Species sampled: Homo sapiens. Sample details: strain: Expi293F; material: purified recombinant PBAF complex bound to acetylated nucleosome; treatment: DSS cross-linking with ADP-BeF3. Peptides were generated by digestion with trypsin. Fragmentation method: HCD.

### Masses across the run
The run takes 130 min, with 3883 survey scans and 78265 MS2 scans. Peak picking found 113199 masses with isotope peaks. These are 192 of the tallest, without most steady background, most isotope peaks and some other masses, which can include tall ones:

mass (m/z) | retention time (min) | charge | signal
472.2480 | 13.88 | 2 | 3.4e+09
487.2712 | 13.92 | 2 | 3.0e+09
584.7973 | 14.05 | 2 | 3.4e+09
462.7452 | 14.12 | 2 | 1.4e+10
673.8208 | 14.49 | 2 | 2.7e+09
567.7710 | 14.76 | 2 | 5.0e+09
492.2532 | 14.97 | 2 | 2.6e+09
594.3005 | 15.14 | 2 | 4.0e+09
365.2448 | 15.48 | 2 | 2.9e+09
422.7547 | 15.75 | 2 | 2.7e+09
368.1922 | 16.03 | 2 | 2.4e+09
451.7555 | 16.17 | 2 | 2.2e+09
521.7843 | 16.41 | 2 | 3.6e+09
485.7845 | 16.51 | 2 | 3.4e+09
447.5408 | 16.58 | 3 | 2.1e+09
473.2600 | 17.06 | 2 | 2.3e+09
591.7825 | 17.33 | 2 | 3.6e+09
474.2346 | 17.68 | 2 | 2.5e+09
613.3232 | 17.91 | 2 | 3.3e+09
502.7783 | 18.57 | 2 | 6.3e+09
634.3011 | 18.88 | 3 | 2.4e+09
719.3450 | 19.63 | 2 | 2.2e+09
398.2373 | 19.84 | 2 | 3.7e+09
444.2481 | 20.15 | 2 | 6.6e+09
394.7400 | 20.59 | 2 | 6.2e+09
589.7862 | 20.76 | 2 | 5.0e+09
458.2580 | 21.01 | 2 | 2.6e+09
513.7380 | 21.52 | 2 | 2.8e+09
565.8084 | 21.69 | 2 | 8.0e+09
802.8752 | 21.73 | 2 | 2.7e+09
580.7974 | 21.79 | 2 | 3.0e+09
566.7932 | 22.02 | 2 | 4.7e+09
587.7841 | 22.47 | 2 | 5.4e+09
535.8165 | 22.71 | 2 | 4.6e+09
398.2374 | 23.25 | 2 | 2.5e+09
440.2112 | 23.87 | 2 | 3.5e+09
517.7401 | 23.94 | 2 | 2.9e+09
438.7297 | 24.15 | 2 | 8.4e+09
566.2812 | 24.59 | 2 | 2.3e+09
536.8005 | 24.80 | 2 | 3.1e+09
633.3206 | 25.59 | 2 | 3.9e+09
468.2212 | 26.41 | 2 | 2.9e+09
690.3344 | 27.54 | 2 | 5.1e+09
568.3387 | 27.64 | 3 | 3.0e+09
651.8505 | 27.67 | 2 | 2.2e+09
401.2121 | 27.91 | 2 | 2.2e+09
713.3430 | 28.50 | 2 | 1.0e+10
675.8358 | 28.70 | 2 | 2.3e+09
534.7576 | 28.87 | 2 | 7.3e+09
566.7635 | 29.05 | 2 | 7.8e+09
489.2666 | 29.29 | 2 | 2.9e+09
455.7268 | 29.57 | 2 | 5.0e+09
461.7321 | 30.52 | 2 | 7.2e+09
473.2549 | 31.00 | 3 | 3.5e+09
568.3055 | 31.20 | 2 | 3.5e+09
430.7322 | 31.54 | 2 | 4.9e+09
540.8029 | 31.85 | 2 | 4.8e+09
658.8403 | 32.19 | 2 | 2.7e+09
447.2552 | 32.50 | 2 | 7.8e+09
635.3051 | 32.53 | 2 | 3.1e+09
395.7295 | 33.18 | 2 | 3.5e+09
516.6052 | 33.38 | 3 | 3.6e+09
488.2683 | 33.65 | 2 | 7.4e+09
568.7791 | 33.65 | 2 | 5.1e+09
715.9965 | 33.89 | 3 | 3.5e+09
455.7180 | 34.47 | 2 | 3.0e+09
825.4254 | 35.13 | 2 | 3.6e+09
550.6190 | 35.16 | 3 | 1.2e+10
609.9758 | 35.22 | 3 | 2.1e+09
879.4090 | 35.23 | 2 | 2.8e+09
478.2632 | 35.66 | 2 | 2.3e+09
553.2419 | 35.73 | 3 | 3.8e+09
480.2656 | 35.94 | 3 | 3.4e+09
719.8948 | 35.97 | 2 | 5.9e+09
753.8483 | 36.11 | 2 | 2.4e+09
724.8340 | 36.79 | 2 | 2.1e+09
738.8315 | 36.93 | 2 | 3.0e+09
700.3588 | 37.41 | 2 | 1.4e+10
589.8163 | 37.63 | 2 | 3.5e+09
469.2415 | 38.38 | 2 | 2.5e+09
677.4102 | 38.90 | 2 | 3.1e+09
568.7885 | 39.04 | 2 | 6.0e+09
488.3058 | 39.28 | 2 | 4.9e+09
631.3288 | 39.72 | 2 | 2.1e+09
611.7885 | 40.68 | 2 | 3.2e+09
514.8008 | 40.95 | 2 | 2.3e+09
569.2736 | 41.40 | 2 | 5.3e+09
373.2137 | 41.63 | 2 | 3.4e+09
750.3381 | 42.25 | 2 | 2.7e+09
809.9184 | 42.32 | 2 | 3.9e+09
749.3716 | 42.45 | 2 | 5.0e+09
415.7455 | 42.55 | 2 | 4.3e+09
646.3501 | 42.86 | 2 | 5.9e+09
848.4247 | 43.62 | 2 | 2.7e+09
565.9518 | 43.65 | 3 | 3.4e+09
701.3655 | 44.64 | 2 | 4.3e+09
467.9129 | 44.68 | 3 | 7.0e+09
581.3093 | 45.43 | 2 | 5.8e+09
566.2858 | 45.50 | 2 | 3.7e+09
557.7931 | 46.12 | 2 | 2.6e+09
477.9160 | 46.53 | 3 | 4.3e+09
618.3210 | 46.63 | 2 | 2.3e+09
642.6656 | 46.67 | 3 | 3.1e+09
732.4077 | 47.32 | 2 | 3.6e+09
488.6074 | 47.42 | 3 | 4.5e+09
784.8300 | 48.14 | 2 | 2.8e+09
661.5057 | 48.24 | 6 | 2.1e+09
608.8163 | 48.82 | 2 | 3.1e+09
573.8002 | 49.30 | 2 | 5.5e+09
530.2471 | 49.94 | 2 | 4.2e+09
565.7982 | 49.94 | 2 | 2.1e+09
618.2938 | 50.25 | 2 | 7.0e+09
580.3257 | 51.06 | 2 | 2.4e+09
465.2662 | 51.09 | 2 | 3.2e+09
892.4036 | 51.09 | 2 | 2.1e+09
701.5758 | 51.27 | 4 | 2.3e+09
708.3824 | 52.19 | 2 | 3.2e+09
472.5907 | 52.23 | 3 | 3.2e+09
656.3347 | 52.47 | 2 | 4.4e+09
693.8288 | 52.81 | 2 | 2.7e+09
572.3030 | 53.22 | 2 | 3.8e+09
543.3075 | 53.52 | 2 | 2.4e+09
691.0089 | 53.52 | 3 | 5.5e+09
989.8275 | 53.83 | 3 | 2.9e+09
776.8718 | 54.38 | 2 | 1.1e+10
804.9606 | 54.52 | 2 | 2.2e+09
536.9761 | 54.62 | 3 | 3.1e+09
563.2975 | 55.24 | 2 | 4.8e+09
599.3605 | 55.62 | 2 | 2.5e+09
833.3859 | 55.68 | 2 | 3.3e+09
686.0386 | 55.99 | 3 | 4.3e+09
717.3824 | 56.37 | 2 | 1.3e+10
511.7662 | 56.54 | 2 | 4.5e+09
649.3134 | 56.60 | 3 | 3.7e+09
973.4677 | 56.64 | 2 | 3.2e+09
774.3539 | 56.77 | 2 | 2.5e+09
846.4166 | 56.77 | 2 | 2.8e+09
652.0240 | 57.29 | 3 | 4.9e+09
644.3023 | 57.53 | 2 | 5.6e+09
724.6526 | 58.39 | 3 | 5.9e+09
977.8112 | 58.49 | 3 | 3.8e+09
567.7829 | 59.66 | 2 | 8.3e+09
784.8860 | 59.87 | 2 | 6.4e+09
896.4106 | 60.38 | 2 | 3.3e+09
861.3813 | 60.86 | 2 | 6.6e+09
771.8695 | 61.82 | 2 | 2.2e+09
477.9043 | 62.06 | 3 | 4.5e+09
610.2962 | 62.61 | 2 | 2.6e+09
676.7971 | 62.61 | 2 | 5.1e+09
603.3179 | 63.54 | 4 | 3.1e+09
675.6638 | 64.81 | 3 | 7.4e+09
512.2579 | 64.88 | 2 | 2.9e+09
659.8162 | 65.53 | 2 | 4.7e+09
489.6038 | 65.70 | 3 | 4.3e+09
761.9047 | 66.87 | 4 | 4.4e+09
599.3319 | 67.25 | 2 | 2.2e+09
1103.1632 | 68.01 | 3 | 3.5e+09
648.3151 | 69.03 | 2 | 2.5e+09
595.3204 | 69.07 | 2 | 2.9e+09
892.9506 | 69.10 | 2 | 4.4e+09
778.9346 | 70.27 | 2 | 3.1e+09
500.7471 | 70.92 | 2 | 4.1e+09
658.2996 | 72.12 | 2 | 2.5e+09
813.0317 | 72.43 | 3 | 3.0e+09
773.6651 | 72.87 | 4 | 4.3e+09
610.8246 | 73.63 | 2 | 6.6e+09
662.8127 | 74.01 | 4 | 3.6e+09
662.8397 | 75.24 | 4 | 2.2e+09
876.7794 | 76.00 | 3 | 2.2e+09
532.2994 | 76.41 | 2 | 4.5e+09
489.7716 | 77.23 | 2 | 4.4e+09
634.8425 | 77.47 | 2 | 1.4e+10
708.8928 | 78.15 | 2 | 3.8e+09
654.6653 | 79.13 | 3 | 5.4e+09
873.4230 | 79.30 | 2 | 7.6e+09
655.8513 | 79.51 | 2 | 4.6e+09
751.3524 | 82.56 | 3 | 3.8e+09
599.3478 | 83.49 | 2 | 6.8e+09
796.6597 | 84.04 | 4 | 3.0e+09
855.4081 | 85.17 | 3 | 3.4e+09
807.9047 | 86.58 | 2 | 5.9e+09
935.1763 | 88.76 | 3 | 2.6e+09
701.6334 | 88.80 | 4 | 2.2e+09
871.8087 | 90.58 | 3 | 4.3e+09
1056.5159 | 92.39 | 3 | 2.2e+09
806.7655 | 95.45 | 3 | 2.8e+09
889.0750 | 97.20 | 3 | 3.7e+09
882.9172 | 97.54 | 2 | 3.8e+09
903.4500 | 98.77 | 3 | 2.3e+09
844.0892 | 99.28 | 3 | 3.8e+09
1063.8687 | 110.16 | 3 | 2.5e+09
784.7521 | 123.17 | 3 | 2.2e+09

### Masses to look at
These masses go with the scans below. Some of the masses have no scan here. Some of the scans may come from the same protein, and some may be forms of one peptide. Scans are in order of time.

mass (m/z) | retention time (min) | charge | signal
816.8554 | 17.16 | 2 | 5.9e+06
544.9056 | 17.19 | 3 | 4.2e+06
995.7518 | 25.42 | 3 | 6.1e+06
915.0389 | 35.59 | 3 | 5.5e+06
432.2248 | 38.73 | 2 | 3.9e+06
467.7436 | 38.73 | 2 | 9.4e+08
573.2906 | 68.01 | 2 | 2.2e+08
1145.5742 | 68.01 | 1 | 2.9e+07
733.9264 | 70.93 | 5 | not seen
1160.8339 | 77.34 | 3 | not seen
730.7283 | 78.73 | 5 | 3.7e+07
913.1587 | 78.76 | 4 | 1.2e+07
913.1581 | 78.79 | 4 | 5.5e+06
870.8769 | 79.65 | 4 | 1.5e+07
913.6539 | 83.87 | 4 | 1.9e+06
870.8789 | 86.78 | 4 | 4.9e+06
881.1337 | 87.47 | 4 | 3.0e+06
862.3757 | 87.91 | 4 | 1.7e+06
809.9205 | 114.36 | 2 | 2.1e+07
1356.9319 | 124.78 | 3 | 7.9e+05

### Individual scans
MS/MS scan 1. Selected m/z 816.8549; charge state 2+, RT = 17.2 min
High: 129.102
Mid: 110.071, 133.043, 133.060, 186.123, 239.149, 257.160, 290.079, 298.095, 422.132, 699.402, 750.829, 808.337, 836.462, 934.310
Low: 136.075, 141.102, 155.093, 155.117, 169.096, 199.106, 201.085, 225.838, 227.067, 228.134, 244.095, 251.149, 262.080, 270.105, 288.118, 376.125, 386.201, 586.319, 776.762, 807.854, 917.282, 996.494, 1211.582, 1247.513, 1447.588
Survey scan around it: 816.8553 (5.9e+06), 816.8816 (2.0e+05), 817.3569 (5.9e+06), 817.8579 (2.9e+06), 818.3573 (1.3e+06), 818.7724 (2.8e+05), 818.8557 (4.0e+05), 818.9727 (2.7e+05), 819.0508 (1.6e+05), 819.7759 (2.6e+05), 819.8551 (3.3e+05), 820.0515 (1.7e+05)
What each peak is: y1 +N 133.060, y3 +C[Carbamidomethyl]E 422.132, y7 934.310, y10 +SLI 1247.513, y12 +AE 1447.588, b2 +GK 186.123, b3 +A 257.160, b4 +E 386.201, b6 +SL 586.319, b7 +I 699.402, b8 +H 836.462, b9 +C[Carbamidomethyl] 996.494, b11 +SQ 1211.582, b13++ +C[Carbamidomethyl]E 750.829, y2-H2O 244.095, y7-NH3 917.282, b2-NH3 169.096, b3-H2O 239.149, p-H2O++ 807.854, p-NH3++ 808.337, internal-AE 201.085, internal-IH 251.149, internal-AES 288.118, internal-C[Carbamidomethyl]E 290.079, internal-HC[Carbamidomethyl] 298.095, internal-C[Carbamidomethyl]SQ 376.125, imm(H) 110.071, imm(C(cam)) 133.043
Top hit: GKAESLIHC[Carbamidomethyl]SQC[Carbamidomethyl]EN
Confidence in the match: firm, 99%
From: PHD finger protein 10 (PHF10, Q8WUB8)

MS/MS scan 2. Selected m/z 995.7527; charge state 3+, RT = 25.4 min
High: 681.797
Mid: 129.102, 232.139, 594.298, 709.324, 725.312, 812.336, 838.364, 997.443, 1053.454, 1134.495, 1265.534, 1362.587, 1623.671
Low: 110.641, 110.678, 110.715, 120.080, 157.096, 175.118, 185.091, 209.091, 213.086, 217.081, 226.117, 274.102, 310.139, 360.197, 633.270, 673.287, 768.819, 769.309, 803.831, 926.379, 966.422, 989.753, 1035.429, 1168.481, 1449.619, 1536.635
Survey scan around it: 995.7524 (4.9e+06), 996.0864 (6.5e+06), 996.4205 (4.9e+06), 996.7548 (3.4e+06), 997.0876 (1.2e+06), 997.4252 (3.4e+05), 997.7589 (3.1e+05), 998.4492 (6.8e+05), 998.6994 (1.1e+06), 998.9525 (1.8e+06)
What each peak is: y1 +R 175.118, y2 +G 232.139, y3 +Q 360.197, y5 +SF 594.298, y6 +D 709.324, y7 +E 838.364, y8 +Q 966.422, y9 +S 1053.454, y10 +D 1168.481, y11 +P 1265.534, y11++ 633.270, y12 +P 1362.587, y12++ 681.797, y13 +S 1449.619, y13++ 725.312, y17++ 926.379, b11 1035.429, b12 +V 1134.495, b16 1536.635, b16++ 768.819, b17 +S 1623.671, b17++ 812.336, b2-NH3 226.117, p-H2O+++ 989.753, internal-SP-CO 157.096, internal-SP 185.091, internal-PD 213.086, internal-SE 217.081, internal-SEG 274.102, internal-PPD 310.139, imm(F) 120.080
Top hit: NKGTSDSSSGNVSEGESPPDSQEDSFQGR
Confidence in the match: firm, 98%
From: PHD finger protein 10 (PHF10, Q8WUB8)

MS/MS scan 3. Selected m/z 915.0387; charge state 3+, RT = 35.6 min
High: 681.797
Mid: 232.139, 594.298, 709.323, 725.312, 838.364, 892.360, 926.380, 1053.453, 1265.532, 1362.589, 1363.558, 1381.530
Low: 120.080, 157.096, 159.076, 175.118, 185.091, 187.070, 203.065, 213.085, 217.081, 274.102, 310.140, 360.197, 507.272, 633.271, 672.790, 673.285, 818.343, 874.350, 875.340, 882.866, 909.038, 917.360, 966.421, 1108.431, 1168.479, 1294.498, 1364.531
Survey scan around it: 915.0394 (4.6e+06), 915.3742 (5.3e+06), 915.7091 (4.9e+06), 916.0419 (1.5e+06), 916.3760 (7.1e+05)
Against scan 2, this peptide measures about 242.14 Da lighter. Shared peaks include scan 2's y9, y10, y11, y11++, y12, y12++, y13++ and y17++. Moved by the same mass: scan 2's b12 to 892.360 (b10 here), b16 to 1294.498 (b14 here), b17 to 1381.530 (b15 here).
What each peak is: y1 +R 175.118, y2 +G 232.139, y3 +Q 360.197, y5 +SF 594.298, y6 +D 709.323, y7 +E 838.364, y8 +Q 966.421, y9 +S 1053.453, y10 +D 1168.479, y11 +P 1265.532, y11++ 633.271, y12 +P 1362.589, y12++ 681.797, y13++ +S 725.312, y15++ +GE 818.343, y16++ +E 882.866, y17++ +S 926.380, b2 +GT 159.076, b10 892.360, b12 +SE 1108.431, b14 +GE 1294.498, b15 +S 1381.530, y12-H2O++ 672.790, y12-NH3++ 673.285, b10-H2O 874.350, b10-NH3 875.340, p-H2O+++ 909.038, internal-SP-CO 157.096, internal-SP 185.091, internal-EG 187.070, internal-SD 203.065, internal-PD 213.085, internal-SE 217.081, internal-SEG 274.102, internal-PPD 310.140, imm(F) 120.080
Top hit: GTSDSSSGNVSEGESPPDSQEDSFQGR
Confidence in the match: firm, 99%
From: PHD finger protein 10 (PHF10, Q8WUB8)

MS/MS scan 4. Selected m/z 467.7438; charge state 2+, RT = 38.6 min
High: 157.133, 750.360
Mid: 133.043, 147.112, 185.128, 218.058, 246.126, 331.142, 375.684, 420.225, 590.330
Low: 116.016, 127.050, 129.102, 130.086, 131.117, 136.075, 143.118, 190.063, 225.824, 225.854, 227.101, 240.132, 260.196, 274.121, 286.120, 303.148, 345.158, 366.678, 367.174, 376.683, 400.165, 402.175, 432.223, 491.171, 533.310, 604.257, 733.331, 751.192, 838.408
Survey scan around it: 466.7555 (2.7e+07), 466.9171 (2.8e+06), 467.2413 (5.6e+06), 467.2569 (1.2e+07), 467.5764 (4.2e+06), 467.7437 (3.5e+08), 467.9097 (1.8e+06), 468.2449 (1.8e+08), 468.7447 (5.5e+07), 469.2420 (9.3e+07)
What each peak is: y1 +K 147.112, y2 +L 260.196, y3 +C[Carbamidomethyl] 420.225, y4 +I 533.310, y5 +G 590.330, y6 +C[Carbamidomethyl] 750.360, y6++ 375.684, y7++ +I 432.223, b2 +AI 185.128, b3 +C[Carbamidomethyl] 345.158, b4 +G 402.175, y1-H2O 129.102, y1-NH3 130.086, y6-NH3 733.331, y6-NH3++ 367.174, a2 157.133, internal-C[Carbamidomethyl]G-CO 190.063, internal-C[Carbamidomethyl]G 218.058, internal-IC[Carbamidomethyl]-CO 246.126, internal-IC[Carbamidomethyl] 274.121, internal-IC[Carbamidomethyl]G 331.142, internal-C[Carbamidomethyl]GIC[Carbamidomethyl] 491.171, imm(C(cam)) 133.043
Top hit: AIC[Carbamidomethyl]GIC[Carbamidomethyl]LK
Confidence in the match: firm, 99%
From: PHD finger protein 10 (PHF10, Q8WUB8)

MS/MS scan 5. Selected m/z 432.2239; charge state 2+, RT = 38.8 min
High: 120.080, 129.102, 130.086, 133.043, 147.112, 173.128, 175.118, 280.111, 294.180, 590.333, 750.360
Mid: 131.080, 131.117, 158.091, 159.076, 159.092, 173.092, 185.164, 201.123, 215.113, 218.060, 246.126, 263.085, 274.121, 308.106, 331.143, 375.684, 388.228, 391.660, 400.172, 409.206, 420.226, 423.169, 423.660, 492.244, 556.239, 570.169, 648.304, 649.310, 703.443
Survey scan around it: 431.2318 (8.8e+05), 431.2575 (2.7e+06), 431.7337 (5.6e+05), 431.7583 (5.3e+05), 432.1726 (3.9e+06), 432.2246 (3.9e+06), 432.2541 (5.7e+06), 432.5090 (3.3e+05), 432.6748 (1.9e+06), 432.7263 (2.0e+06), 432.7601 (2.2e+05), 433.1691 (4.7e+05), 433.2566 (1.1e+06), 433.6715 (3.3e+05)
Compared with scan 4, the neutral mass is about 71.04 Da lighter. The two peak together, so the shorter may have broken off the longer in the ion source. The peaks in common include scan 4's y1, y3, y5, y6 and y6++. Shifted by that mass: scan 4's b3 to 274.121 (b2 here), b4 to 331.143 (b3 here).
What each peak is: y1 +K 147.112, y3 +C[Carbamidomethyl]L 420.226, y5 +GI 590.333, y6 +C[Carbamidomethyl] 750.360, y6++ 375.684, b2 +IC[Carbamidomethyl] 274.121, b3 +G 331.143, y1-H2O 129.102, y1-NH3 130.086, a2 246.126, imm(C(cam)) 133.043
Top hit: IC[Carbamidomethyl]GIC[Carbamidomethyl]LK
Confidence in the match: firm, 98%
From: PHD finger protein 10 (PHF10, Q8WUB8)

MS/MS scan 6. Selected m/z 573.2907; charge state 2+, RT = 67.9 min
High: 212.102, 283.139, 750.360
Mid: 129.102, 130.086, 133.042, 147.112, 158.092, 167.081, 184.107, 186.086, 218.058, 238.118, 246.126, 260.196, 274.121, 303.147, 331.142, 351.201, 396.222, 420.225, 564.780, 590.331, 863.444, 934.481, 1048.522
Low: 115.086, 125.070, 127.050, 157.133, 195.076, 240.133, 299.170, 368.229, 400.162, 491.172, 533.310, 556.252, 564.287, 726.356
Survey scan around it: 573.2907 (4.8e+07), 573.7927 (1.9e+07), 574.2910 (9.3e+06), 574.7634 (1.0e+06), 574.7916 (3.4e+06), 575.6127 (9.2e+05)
Relative to scan 4, the neutral mass is about 211.09 Da heavier. Recurring here: that scan's y1, y2, y3, y4, y5 and y6. Moved by the same mass: scan 4's b2 to 396.222 (b4 here), b3 to 556.252 (b5 here).
What each peak is: y1 +K 147.112, y2 +L 260.196, y3 +C[Carbamidomethyl] 420.225, y4 +I 533.310, y5 +G 590.331, y6 +C[Carbamidomethyl] 750.360, y7 +I 863.444, y8 +A 934.481, y9 +N 1048.522, b2 +PN 212.102, b3 +A 283.139, b4 +I 396.222, b5 +C[Carbamidomethyl] 556.252, b7 +GI 726.356, y1-H2O 129.102, y1-NH3 130.086, b2-NH3 195.076, a2 184.107, a4 368.229, p-H2O++ 564.287, p-NH3++ 564.780, internal-NA-CO 158.092, internal-NA 186.086, internal-C[Carbamidomethyl]G 218.058, internal-IC[Carbamidomethyl]-CO 246.126, internal-IC[Carbamidomethyl] 274.121, internal-NAI 299.170, internal-IC[Carbamidomethyl]G 331.142, internal-C[Carbamidomethyl]GIC[Carbamidomethyl] 491.172, imm(C(cam)) 133.042
Top hit: PNAIC[Carbamidomethyl]GIC[Carbamidomethyl]LK
Confidence in the match: firm, 99%
From: PHD finger protein 10 (PHF10, Q8WUB8)

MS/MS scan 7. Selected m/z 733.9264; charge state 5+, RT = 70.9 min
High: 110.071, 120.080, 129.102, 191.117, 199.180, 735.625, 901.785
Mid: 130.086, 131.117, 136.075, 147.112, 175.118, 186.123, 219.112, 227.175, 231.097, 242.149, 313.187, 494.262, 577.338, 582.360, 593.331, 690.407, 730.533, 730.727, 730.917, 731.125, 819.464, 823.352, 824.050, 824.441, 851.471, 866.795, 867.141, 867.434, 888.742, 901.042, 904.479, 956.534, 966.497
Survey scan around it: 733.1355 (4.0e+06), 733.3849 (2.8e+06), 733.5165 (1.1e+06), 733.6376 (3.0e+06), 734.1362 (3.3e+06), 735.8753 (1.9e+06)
What each peak is: y1 +K 147.112, y5 577.338, y7 +EL 819.464, y8 +M[Oxidation] 966.497, b2 +GK 186.123, b22+++ 823.352, y1-H2O 129.102, y1-NH3 130.086, b3-H2O++ 120.080, p-NH3^5 730.533, imm(H) 110.071, p-NH3^5 isotope 730.727
Top hit: GKAESLIHC[Carbamidomethyl]SQC[Carbamidomethyl]ENSGHPSC[Carbamidomethyl]LDMTM[Oxidation]ELVSMIK
Confidence in the match: speculative, 25%
Competing matches: GKAESLIHC[Carbamidomethyl]SQC[Carbamidomethyl]ENSGHPSC[Carbamidomethyl]LDMTMELVSM[Oxidation]IK - speculative, 25%; GKAESLIHC[Carbamidomethyl]SQC[Carbamidomethyl]ENSGHPSC[Carbamidomethyl]LDM[Oxidation]TMELVSMIK - speculative, 5%
These differ only in where the modification sits.
From: PHD finger protein 10 (PHF10, Q8WUB8), if the peptide is right

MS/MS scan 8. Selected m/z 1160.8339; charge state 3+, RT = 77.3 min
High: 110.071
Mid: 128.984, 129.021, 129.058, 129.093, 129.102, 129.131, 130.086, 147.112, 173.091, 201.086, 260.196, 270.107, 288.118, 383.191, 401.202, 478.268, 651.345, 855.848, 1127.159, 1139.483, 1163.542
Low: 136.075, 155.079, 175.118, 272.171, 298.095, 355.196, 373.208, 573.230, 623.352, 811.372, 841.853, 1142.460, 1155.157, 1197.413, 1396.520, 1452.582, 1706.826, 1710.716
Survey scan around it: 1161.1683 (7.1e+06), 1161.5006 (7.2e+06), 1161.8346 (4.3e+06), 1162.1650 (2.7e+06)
What each peak is: y1 +K 147.112, y2 +I 260.196, y4 +SM 478.268, b2 +AE 201.086, b3 +S 288.118, b4 +L 401.202, b6 +IH 651.345, b7 +C[Carbamidomethyl] 811.372, b15++ 855.848, b25++ 1452.582, y1-H2O 129.102, y1-NH3 130.086, y20-NH3++ 1139.483, b3-H2O 270.107, b4-H2O 383.191, a2 173.091, a4 373.208, a6 623.352, p-NH3+++ 1155.157, internal-HC[Carbamidomethyl] 298.095, internal-PSC[Carbamidomethyl]LD 573.230, imm(H) 110.071
Top hit: AESLIHC[Carbamidomethyl]SQC[Carbamidomethyl]ENSGHPSC[Carbamidomethyl]LDM[Oxidation]TMELVSMIK
Confidence in the match: tentative, 50%
Competing matches: AESLIHC[Carbamidomethyl]SQC[Carbamidomethyl]ENSGHPSC[Carbamidomethyl]LDMTM[Oxidation]ELVSMIK - tentative, 40%
These differ only in where the modification sits.
From: PHD finger protein 10 (PHF10, Q8WUB8)

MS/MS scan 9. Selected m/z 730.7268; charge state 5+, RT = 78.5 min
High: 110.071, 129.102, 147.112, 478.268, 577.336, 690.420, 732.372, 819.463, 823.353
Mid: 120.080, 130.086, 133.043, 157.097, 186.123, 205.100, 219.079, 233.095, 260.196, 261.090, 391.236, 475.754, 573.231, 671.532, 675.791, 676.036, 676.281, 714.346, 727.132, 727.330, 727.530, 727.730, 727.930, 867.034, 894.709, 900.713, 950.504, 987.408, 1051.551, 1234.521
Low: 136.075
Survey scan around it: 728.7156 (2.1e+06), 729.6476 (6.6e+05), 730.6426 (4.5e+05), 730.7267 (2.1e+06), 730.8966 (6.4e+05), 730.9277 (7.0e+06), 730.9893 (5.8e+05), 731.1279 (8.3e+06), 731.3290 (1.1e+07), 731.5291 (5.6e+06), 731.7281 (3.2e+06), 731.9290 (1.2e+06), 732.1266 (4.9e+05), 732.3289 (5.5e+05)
What each peak is: y1 +K 147.112, y2 +I 260.196, y3 +M 391.236, y4 +S 478.268, y5 +V 577.336, y6 +L 690.420, y7 +E 819.463, y8 +M 950.504, y8++ 475.754, y9 +T 1051.551, b2 +GK 186.123, b22++ 1234.521, b22+++ 823.353, b23+++ +M 867.034, b24+++ +T 900.713, b26+++ +ME 987.408, y1-H2O 129.102, y1-NH3 130.086, b3-H2O++ 120.080, p-H2O^5 727.132, p-NH3^5 727.330, internal-MT-CO 205.100, internal-SM 219.079, internal-MT 233.095, internal-ME 261.090, internal-PSC[Carbamidomethyl]LD 573.231, imm(H) 110.071, imm(C(cam)) 133.043, p-NH3^5 isotope 727.530, p-NH3^5 2nd isotope 727.730, p-NH3^5 3rd isotope 727.930
Top hit: GKAESLIHC[Carbamidomethyl]SQC[Carbamidomethyl]ENSGHPSC[Carbamidomethyl]LDMTMELVSMIK
Confidence in the match: good, 90%
From: PHD finger protein 10 (PHF10, Q8WUB8)

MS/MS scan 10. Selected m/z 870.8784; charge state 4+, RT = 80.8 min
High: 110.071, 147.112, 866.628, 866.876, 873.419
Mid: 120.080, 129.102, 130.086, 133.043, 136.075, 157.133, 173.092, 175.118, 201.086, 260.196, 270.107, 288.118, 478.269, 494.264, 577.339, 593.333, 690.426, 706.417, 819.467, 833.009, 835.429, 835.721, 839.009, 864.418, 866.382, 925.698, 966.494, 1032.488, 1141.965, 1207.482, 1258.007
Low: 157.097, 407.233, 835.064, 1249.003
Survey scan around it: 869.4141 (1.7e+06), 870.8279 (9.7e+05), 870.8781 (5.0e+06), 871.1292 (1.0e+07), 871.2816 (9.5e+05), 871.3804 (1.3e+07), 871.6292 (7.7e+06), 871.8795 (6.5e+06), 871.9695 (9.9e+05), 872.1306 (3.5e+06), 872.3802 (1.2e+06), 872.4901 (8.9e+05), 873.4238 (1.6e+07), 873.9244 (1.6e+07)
Against scan 9, the neutral mass is about 169.11 Da lighter. The peaks in common include scan 9's y1, y2, y4, y5, y6 and y7.
What each peak is: y1 +K 147.112, y2 +I 260.196, y4 +SM 478.269, y5 +V 577.339, y6 +L 690.426, y7 +E 819.467, y8 +M[Oxidation] 966.494, b2 +AE 201.086, b3 +S 288.118, b20++ 1141.965, b21++ +M 1207.482, b22++ +T 1258.007, b22+++ 839.009, y1-H2O 129.102, y1-NH3 130.086, b3-H2O 270.107, b22-H2O++ 1249.003, a2 173.092, p-H2O++++ 866.382, p-NH3++++ 866.628, imm(H) 110.071, imm(C(cam)) 133.043, p-NH3++++ isotope 866.876
Top hit: AESLIHC[Carbamidomethyl]SQC[Carbamidomethyl]ENSGHPSC[Carbamidomethyl]LDMTM[Oxidation]ELVSMIK
Confidence in the match: fair, 65%
Competing matches: AESLIHC[Carbamidomethyl]SQC[Carbamidomethyl]ENSGHPSC[Carbamidomethyl]LDMTMELVSM[Oxidation]IK - speculative, 25%
These differ only in where the modification sits.
From: PHD finger protein 10 (PHF10, Q8WUB8)

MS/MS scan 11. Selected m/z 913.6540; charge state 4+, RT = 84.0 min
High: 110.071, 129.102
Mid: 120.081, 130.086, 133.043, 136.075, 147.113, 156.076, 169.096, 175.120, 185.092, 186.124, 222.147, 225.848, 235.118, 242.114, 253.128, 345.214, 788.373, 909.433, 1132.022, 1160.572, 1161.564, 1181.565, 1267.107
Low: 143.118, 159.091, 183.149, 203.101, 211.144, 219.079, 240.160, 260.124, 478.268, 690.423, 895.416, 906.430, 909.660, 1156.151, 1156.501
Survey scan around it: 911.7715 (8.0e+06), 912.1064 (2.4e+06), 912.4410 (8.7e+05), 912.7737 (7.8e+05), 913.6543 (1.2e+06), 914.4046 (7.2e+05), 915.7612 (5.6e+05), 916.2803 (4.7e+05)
What each peak is: y1 +K 147.113, y4 +SMI 478.268, y6 +LV 690.423, b2 +GK 186.124, y1-H2O 129.102, y1-NH3 130.086, b2-NH3 169.096, b3-H2O++ 120.081, b4-NH3++ 185.092, imm(H) 110.071, imm(C(cam)) 133.043
Top hit: GKAESLIHC[Carbamidomethyl]SQC[Carbamidomethyl]EN[Deamidated]SGHPSC[Carbamidomethyl]LDMTMELVSMIK with an M+1 precursor
Confidence in the match: tentative, 40%
Competing matches: GKAESLIHC[Carbamidomethyl]SQ[Deamidated]C[Carbamidomethyl]ENSGHPSC[Carbamidomethyl]LDMTMELVSMIK with an M+1 precursor - speculative, 10%; GKAESLIHC[Carbamidomethyl]SQC[Carbamidomethyl]ENSGHPSC[Carbamidomethyl]LDMTMELVSMIK with an M+2 precursor - speculative, 5%
Either deamidation, or the instrument picked a heavier isotope.
From: PHD finger protein 10 (PHF10, Q8WUB8), if the peptide is right

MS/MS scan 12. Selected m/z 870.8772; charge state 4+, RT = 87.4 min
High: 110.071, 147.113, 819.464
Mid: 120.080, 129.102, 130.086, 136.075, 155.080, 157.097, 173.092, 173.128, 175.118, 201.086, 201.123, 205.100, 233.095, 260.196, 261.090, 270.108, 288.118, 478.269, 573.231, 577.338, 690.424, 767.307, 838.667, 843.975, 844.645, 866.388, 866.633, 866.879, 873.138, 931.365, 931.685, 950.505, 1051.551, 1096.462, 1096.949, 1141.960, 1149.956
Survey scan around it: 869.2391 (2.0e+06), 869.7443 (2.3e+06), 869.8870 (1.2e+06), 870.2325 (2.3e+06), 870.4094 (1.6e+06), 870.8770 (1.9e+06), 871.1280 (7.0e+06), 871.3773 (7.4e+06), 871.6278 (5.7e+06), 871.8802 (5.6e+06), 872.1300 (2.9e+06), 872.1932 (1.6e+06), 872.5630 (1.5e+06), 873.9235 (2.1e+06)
Relative to scan 9, this peptide measures about 169.12 Da lighter. The peaks in common include scan 9's y1, y2, y4, y5, y6, y7, y8 and y9.
What each peak is: y1 +K 147.113, y2 +I 260.196, y4 +SM 478.269, y5 +V 577.338, y6 +L 690.424, y7 +E 819.464, y8 +M 950.505, y9 +T 1051.551, b2 +AE 201.086, b3 +S 288.118, b20++ 1141.960, y1-H2O 129.102, y1-NH3 130.086, b3-H2O 270.108, a2 173.092, internal-SL-CO 173.128, internal-SL 201.123, internal-TM-CO 205.100, internal-TM 233.095, internal-ME 261.090, internal-PSC[Carbamidomethyl]LD 573.231, imm(H) 110.071
Top hit: AESLIHC[Carbamidomethyl]SQC[Carbamidomethyl]ENSGHPSC[Carbamidomethyl]LDM[Oxidation]TMELVSMIK
Confidence in the match: good, 90%
From: PHD finger protein 10 (PHF10, Q8WUB8)

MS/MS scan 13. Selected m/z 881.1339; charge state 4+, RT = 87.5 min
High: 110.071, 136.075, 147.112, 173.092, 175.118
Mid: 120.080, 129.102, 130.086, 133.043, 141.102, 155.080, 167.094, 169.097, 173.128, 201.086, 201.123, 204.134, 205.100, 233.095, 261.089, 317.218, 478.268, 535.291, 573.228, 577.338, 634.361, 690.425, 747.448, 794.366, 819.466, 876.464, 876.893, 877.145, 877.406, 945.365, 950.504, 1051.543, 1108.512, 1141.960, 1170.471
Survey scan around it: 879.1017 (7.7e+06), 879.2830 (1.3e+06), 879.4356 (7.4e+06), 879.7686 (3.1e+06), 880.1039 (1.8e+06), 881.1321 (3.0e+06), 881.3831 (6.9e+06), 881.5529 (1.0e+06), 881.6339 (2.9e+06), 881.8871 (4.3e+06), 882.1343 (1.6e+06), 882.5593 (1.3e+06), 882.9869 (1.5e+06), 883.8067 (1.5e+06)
What each peak is: y1 +K 147.112, y4 +SMI 478.268, y5 +V 577.338, y6 +L 690.425, y7 +E 819.466, y8 +M 950.504, y9 +T 1051.543, b2 +AE 201.086, b20++ 1170.471, y1-H2O 129.102, y1-NH3 130.086, a2 173.092, internal-SL-CO 173.128, internal-SL 201.123, internal-MT-CO 205.100, internal-MT 233.095, internal-ME 261.089, imm(H) 110.071, imm(C(cam)) 133.043
Top hit: AESLIH[Carbamidomethyl]C[Carbamidomethyl]SQC[Carbamidomethyl]ENSGHPSC[Carbamidomethyl]LDMTMELVSMIK
Confidence in the match: speculative, 15%
Competing matches: AESLIHC[Carbamidomethyl]SQC[Carbamidomethyl]ENSGH[Carbamidomethyl]PSC[Carbamidomethyl]LDMTMELVSMIK - speculative, 10%
These differ only in where the modification sits.
From: PHD finger protein 10 (PHF10, Q8WUB8), if the peptide is right

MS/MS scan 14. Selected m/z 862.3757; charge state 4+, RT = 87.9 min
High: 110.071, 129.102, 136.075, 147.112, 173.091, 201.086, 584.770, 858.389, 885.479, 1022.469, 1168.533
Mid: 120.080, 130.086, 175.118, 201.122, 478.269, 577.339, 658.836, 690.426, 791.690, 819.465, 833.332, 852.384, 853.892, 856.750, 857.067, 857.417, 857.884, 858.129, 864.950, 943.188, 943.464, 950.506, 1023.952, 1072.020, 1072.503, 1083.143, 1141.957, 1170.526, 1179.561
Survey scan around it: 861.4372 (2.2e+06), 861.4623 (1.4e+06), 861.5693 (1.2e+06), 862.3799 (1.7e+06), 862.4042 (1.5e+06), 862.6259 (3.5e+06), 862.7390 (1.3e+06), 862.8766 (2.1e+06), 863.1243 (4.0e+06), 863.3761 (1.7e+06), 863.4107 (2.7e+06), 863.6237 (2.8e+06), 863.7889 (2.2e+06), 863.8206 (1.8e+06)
What each peak is: nothing assigned
Top hit: unidentified

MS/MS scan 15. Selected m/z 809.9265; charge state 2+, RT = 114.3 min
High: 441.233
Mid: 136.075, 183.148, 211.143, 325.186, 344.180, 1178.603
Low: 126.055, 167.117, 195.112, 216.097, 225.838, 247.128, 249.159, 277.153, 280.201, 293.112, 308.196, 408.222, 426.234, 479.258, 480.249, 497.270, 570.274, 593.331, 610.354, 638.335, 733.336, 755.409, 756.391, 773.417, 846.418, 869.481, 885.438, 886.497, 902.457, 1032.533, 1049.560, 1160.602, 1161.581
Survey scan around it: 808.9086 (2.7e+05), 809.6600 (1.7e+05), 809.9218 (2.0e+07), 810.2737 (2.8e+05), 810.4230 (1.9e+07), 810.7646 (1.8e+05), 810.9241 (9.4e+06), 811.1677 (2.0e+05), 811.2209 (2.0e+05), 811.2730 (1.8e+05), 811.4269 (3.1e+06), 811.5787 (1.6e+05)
What each peak is: y2 +LD 247.128, y3 +P 344.180, y4 +P 441.233, y5 +E 570.274, y6 +Y 733.336, y7 +L 846.418, b2 +YL 277.153, b7 773.417, b8 +L 886.497, b9 +Y 1049.560, b10 +E 1178.603, b7-H2O 755.409, b7-NH3 756.391, b9-NH3 1032.533, b10-H2O 1160.602, b10-NH3 1161.581, a2 249.159, internal-PP-CO 167.117, internal-LP-CO 183.148, internal-PP 195.112, internal-LP 211.143, internal-NT 216.097, internal-YE 293.112, internal-PPL 308.196, internal-PLN 325.186, internal-PLNT 426.234, internal-PLNTA 497.270, internal-PLNTAL 610.354, imm(Y) 136.075
Top hit: YLPLNTALYEPPLD
Confidence in the match: good, 90%
From: PHD finger protein 10 (PHF10, Q8WUB8)

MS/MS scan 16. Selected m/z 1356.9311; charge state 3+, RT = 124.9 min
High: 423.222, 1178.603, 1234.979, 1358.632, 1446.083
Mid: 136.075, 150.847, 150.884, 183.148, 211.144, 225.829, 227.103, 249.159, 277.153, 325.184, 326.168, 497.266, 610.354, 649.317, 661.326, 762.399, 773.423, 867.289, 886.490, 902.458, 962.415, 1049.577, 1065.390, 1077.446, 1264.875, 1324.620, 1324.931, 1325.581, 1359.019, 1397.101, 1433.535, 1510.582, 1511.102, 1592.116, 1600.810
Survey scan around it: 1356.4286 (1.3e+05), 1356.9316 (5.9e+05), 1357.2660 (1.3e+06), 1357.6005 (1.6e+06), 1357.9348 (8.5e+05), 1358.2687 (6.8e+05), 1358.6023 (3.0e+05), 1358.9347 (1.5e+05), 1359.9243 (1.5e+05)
Compared with scan 15, the neutral mass is about 2449.93 Da heavier. Shared peaks include that scan's b2, b7, b8, b9 and b10.
What each peak is: y6 661.326, y9 +GED 962.415, y10 +D 1077.446, y16++ 867.289, y20++ 1065.390, y23++ +PEL 1234.979, y27++ 1446.083, y28++ +E 1510.582, y29++ +Y 1592.116, y35+++ 1264.875, b2 +YL 277.153, b7 773.423, b8 +L 886.490, b9 +Y 1049.577, b10 +E 1178.603, b14 1600.810, y14-H3PO4 1433.535, y27-H3PO4++ 1397.101, a2 249.159, internal-LP-CO 183.148, internal-LP 211.144, internal-EP 227.103, internal-PLN 325.184, internal-PLD 326.168, internal-PPLD 423.222, internal-PLNTA 497.266, internal-PLNTAL 610.354, internal-PPLDPE 649.317, imm(Y) 136.075
Top hit: YLPLNTALYEPPLDPELPALDSDGDS[Phospho]DDGEDGRGDEK
Confidence in the match: fair, 80%
Competing matches: YLPLNTALYEPPLDPELPALDS[Phospho]DGDSDDGEDGRGDEK - speculative, 5%
These differ only in where the modification sits.
From: PHD finger protein 10 (PHF10, Q8WUB8)

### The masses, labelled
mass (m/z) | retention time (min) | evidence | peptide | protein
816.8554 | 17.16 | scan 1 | GKAESLIHC[Carbamidomethyl]SQC[Carbamidomethyl]EN | PHF10
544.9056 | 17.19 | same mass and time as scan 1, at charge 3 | GKAESLIHC[Carbamidomethyl]SQC[Carbamidomethyl]EN | PHF10
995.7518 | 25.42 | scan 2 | NKGTSDSSSGNVSEGESPPDSQEDSFQGR | PHF10
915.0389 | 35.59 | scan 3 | GTSDSSSGNVSEGESPPDSQEDSFQGR | PHF10
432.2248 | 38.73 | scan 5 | IC[Carbamidomethyl]GIC[Carbamidomethyl]LK | PHF10
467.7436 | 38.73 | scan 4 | AIC[Carbamidomethyl]GIC[Carbamidomethyl]LK | PHF10
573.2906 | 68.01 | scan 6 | PNAIC[Carbamidomethyl]GIC[Carbamidomethyl]LK | PHF10
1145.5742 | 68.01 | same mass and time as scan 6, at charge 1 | PNAIC[Carbamidomethyl]GIC[Carbamidomethyl]LK | PHF10
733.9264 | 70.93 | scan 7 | GKAESLIHC[Carbamidomethyl]SQC[Carbamidomethyl]ENSGHPSC[Carbamidomethyl]LDMTM[Oxidation]ELVSMIK (only a guess) | PHF10, if the peptide is right
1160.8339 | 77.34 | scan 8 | AESLIHC[Carbamidomethyl]SQC[Carbamidomethyl]ENSGHPSC[Carbamidomethyl]LDM[Oxidation]TMELVSMIK (site uncertain) | PHF10
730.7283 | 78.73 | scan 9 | GKAESLIHC[Carbamidomethyl]SQC[Carbamidomethyl]ENSGHPSC[Carbamidomethyl]LDMTMELVSMIK | PHF10
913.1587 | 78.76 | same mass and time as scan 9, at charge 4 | GKAESLIHC[Carbamidomethyl]SQC[Carbamidomethyl]ENSGHPSC[Carbamidomethyl]LDMTMELVSMIK | PHF10
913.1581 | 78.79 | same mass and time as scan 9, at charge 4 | GKAESLIHC[Carbamidomethyl]SQC[Carbamidomethyl]ENSGHPSC[Carbamidomethyl]LDMTMELVSMIK | PHF10
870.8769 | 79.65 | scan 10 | AESLIHC[Carbamidomethyl]SQC[Carbamidomethyl]ENSGHPSC[Carbamidomethyl]LDMTM[Oxidation]ELVSMIK (site uncertain) | PHF10
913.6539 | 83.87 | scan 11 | GKAESLIHC[Carbamidomethyl]SQC[Carbamidomethyl]EN[Deamidated]SGHPSC[Carbamidomethyl]LDMTMELVSMIK with an M+1 precursor (only a guess) | PHF10, if the peptide is right
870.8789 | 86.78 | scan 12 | AESLIHC[Carbamidomethyl]SQC[Carbamidomethyl]ENSGHPSC[Carbamidomethyl]LDM[Oxidation]TMELVSMIK | PHF10
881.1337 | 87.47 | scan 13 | AESLIH[Carbamidomethyl]C[Carbamidomethyl]SQC[Carbamidomethyl]ENSGHPSC[Carbamidomethyl]LDMTMELVSMIK (only a guess) | PHF10, if the peptide is right
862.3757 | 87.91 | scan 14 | unlabelled | -
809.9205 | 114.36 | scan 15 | YLPLNTALYEPPLD | PHF10
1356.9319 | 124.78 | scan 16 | YLPLNTALYEPPLDPELPALDSDGDS[Phospho]DDGEDGRGDEK (site uncertain) | PHF10

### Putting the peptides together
- Scans 1, 2, 3, 4, 5, 6, 8, 9, 10, 12, 15 and 16: 10 peptides of PHD finger protein 10 (PHF10, Q8WUB8). These scans cover residues 276-312, 315-343, 376-385 and 393-424 of its 498 residues. Scans 7, 11 and 13 may belong here too.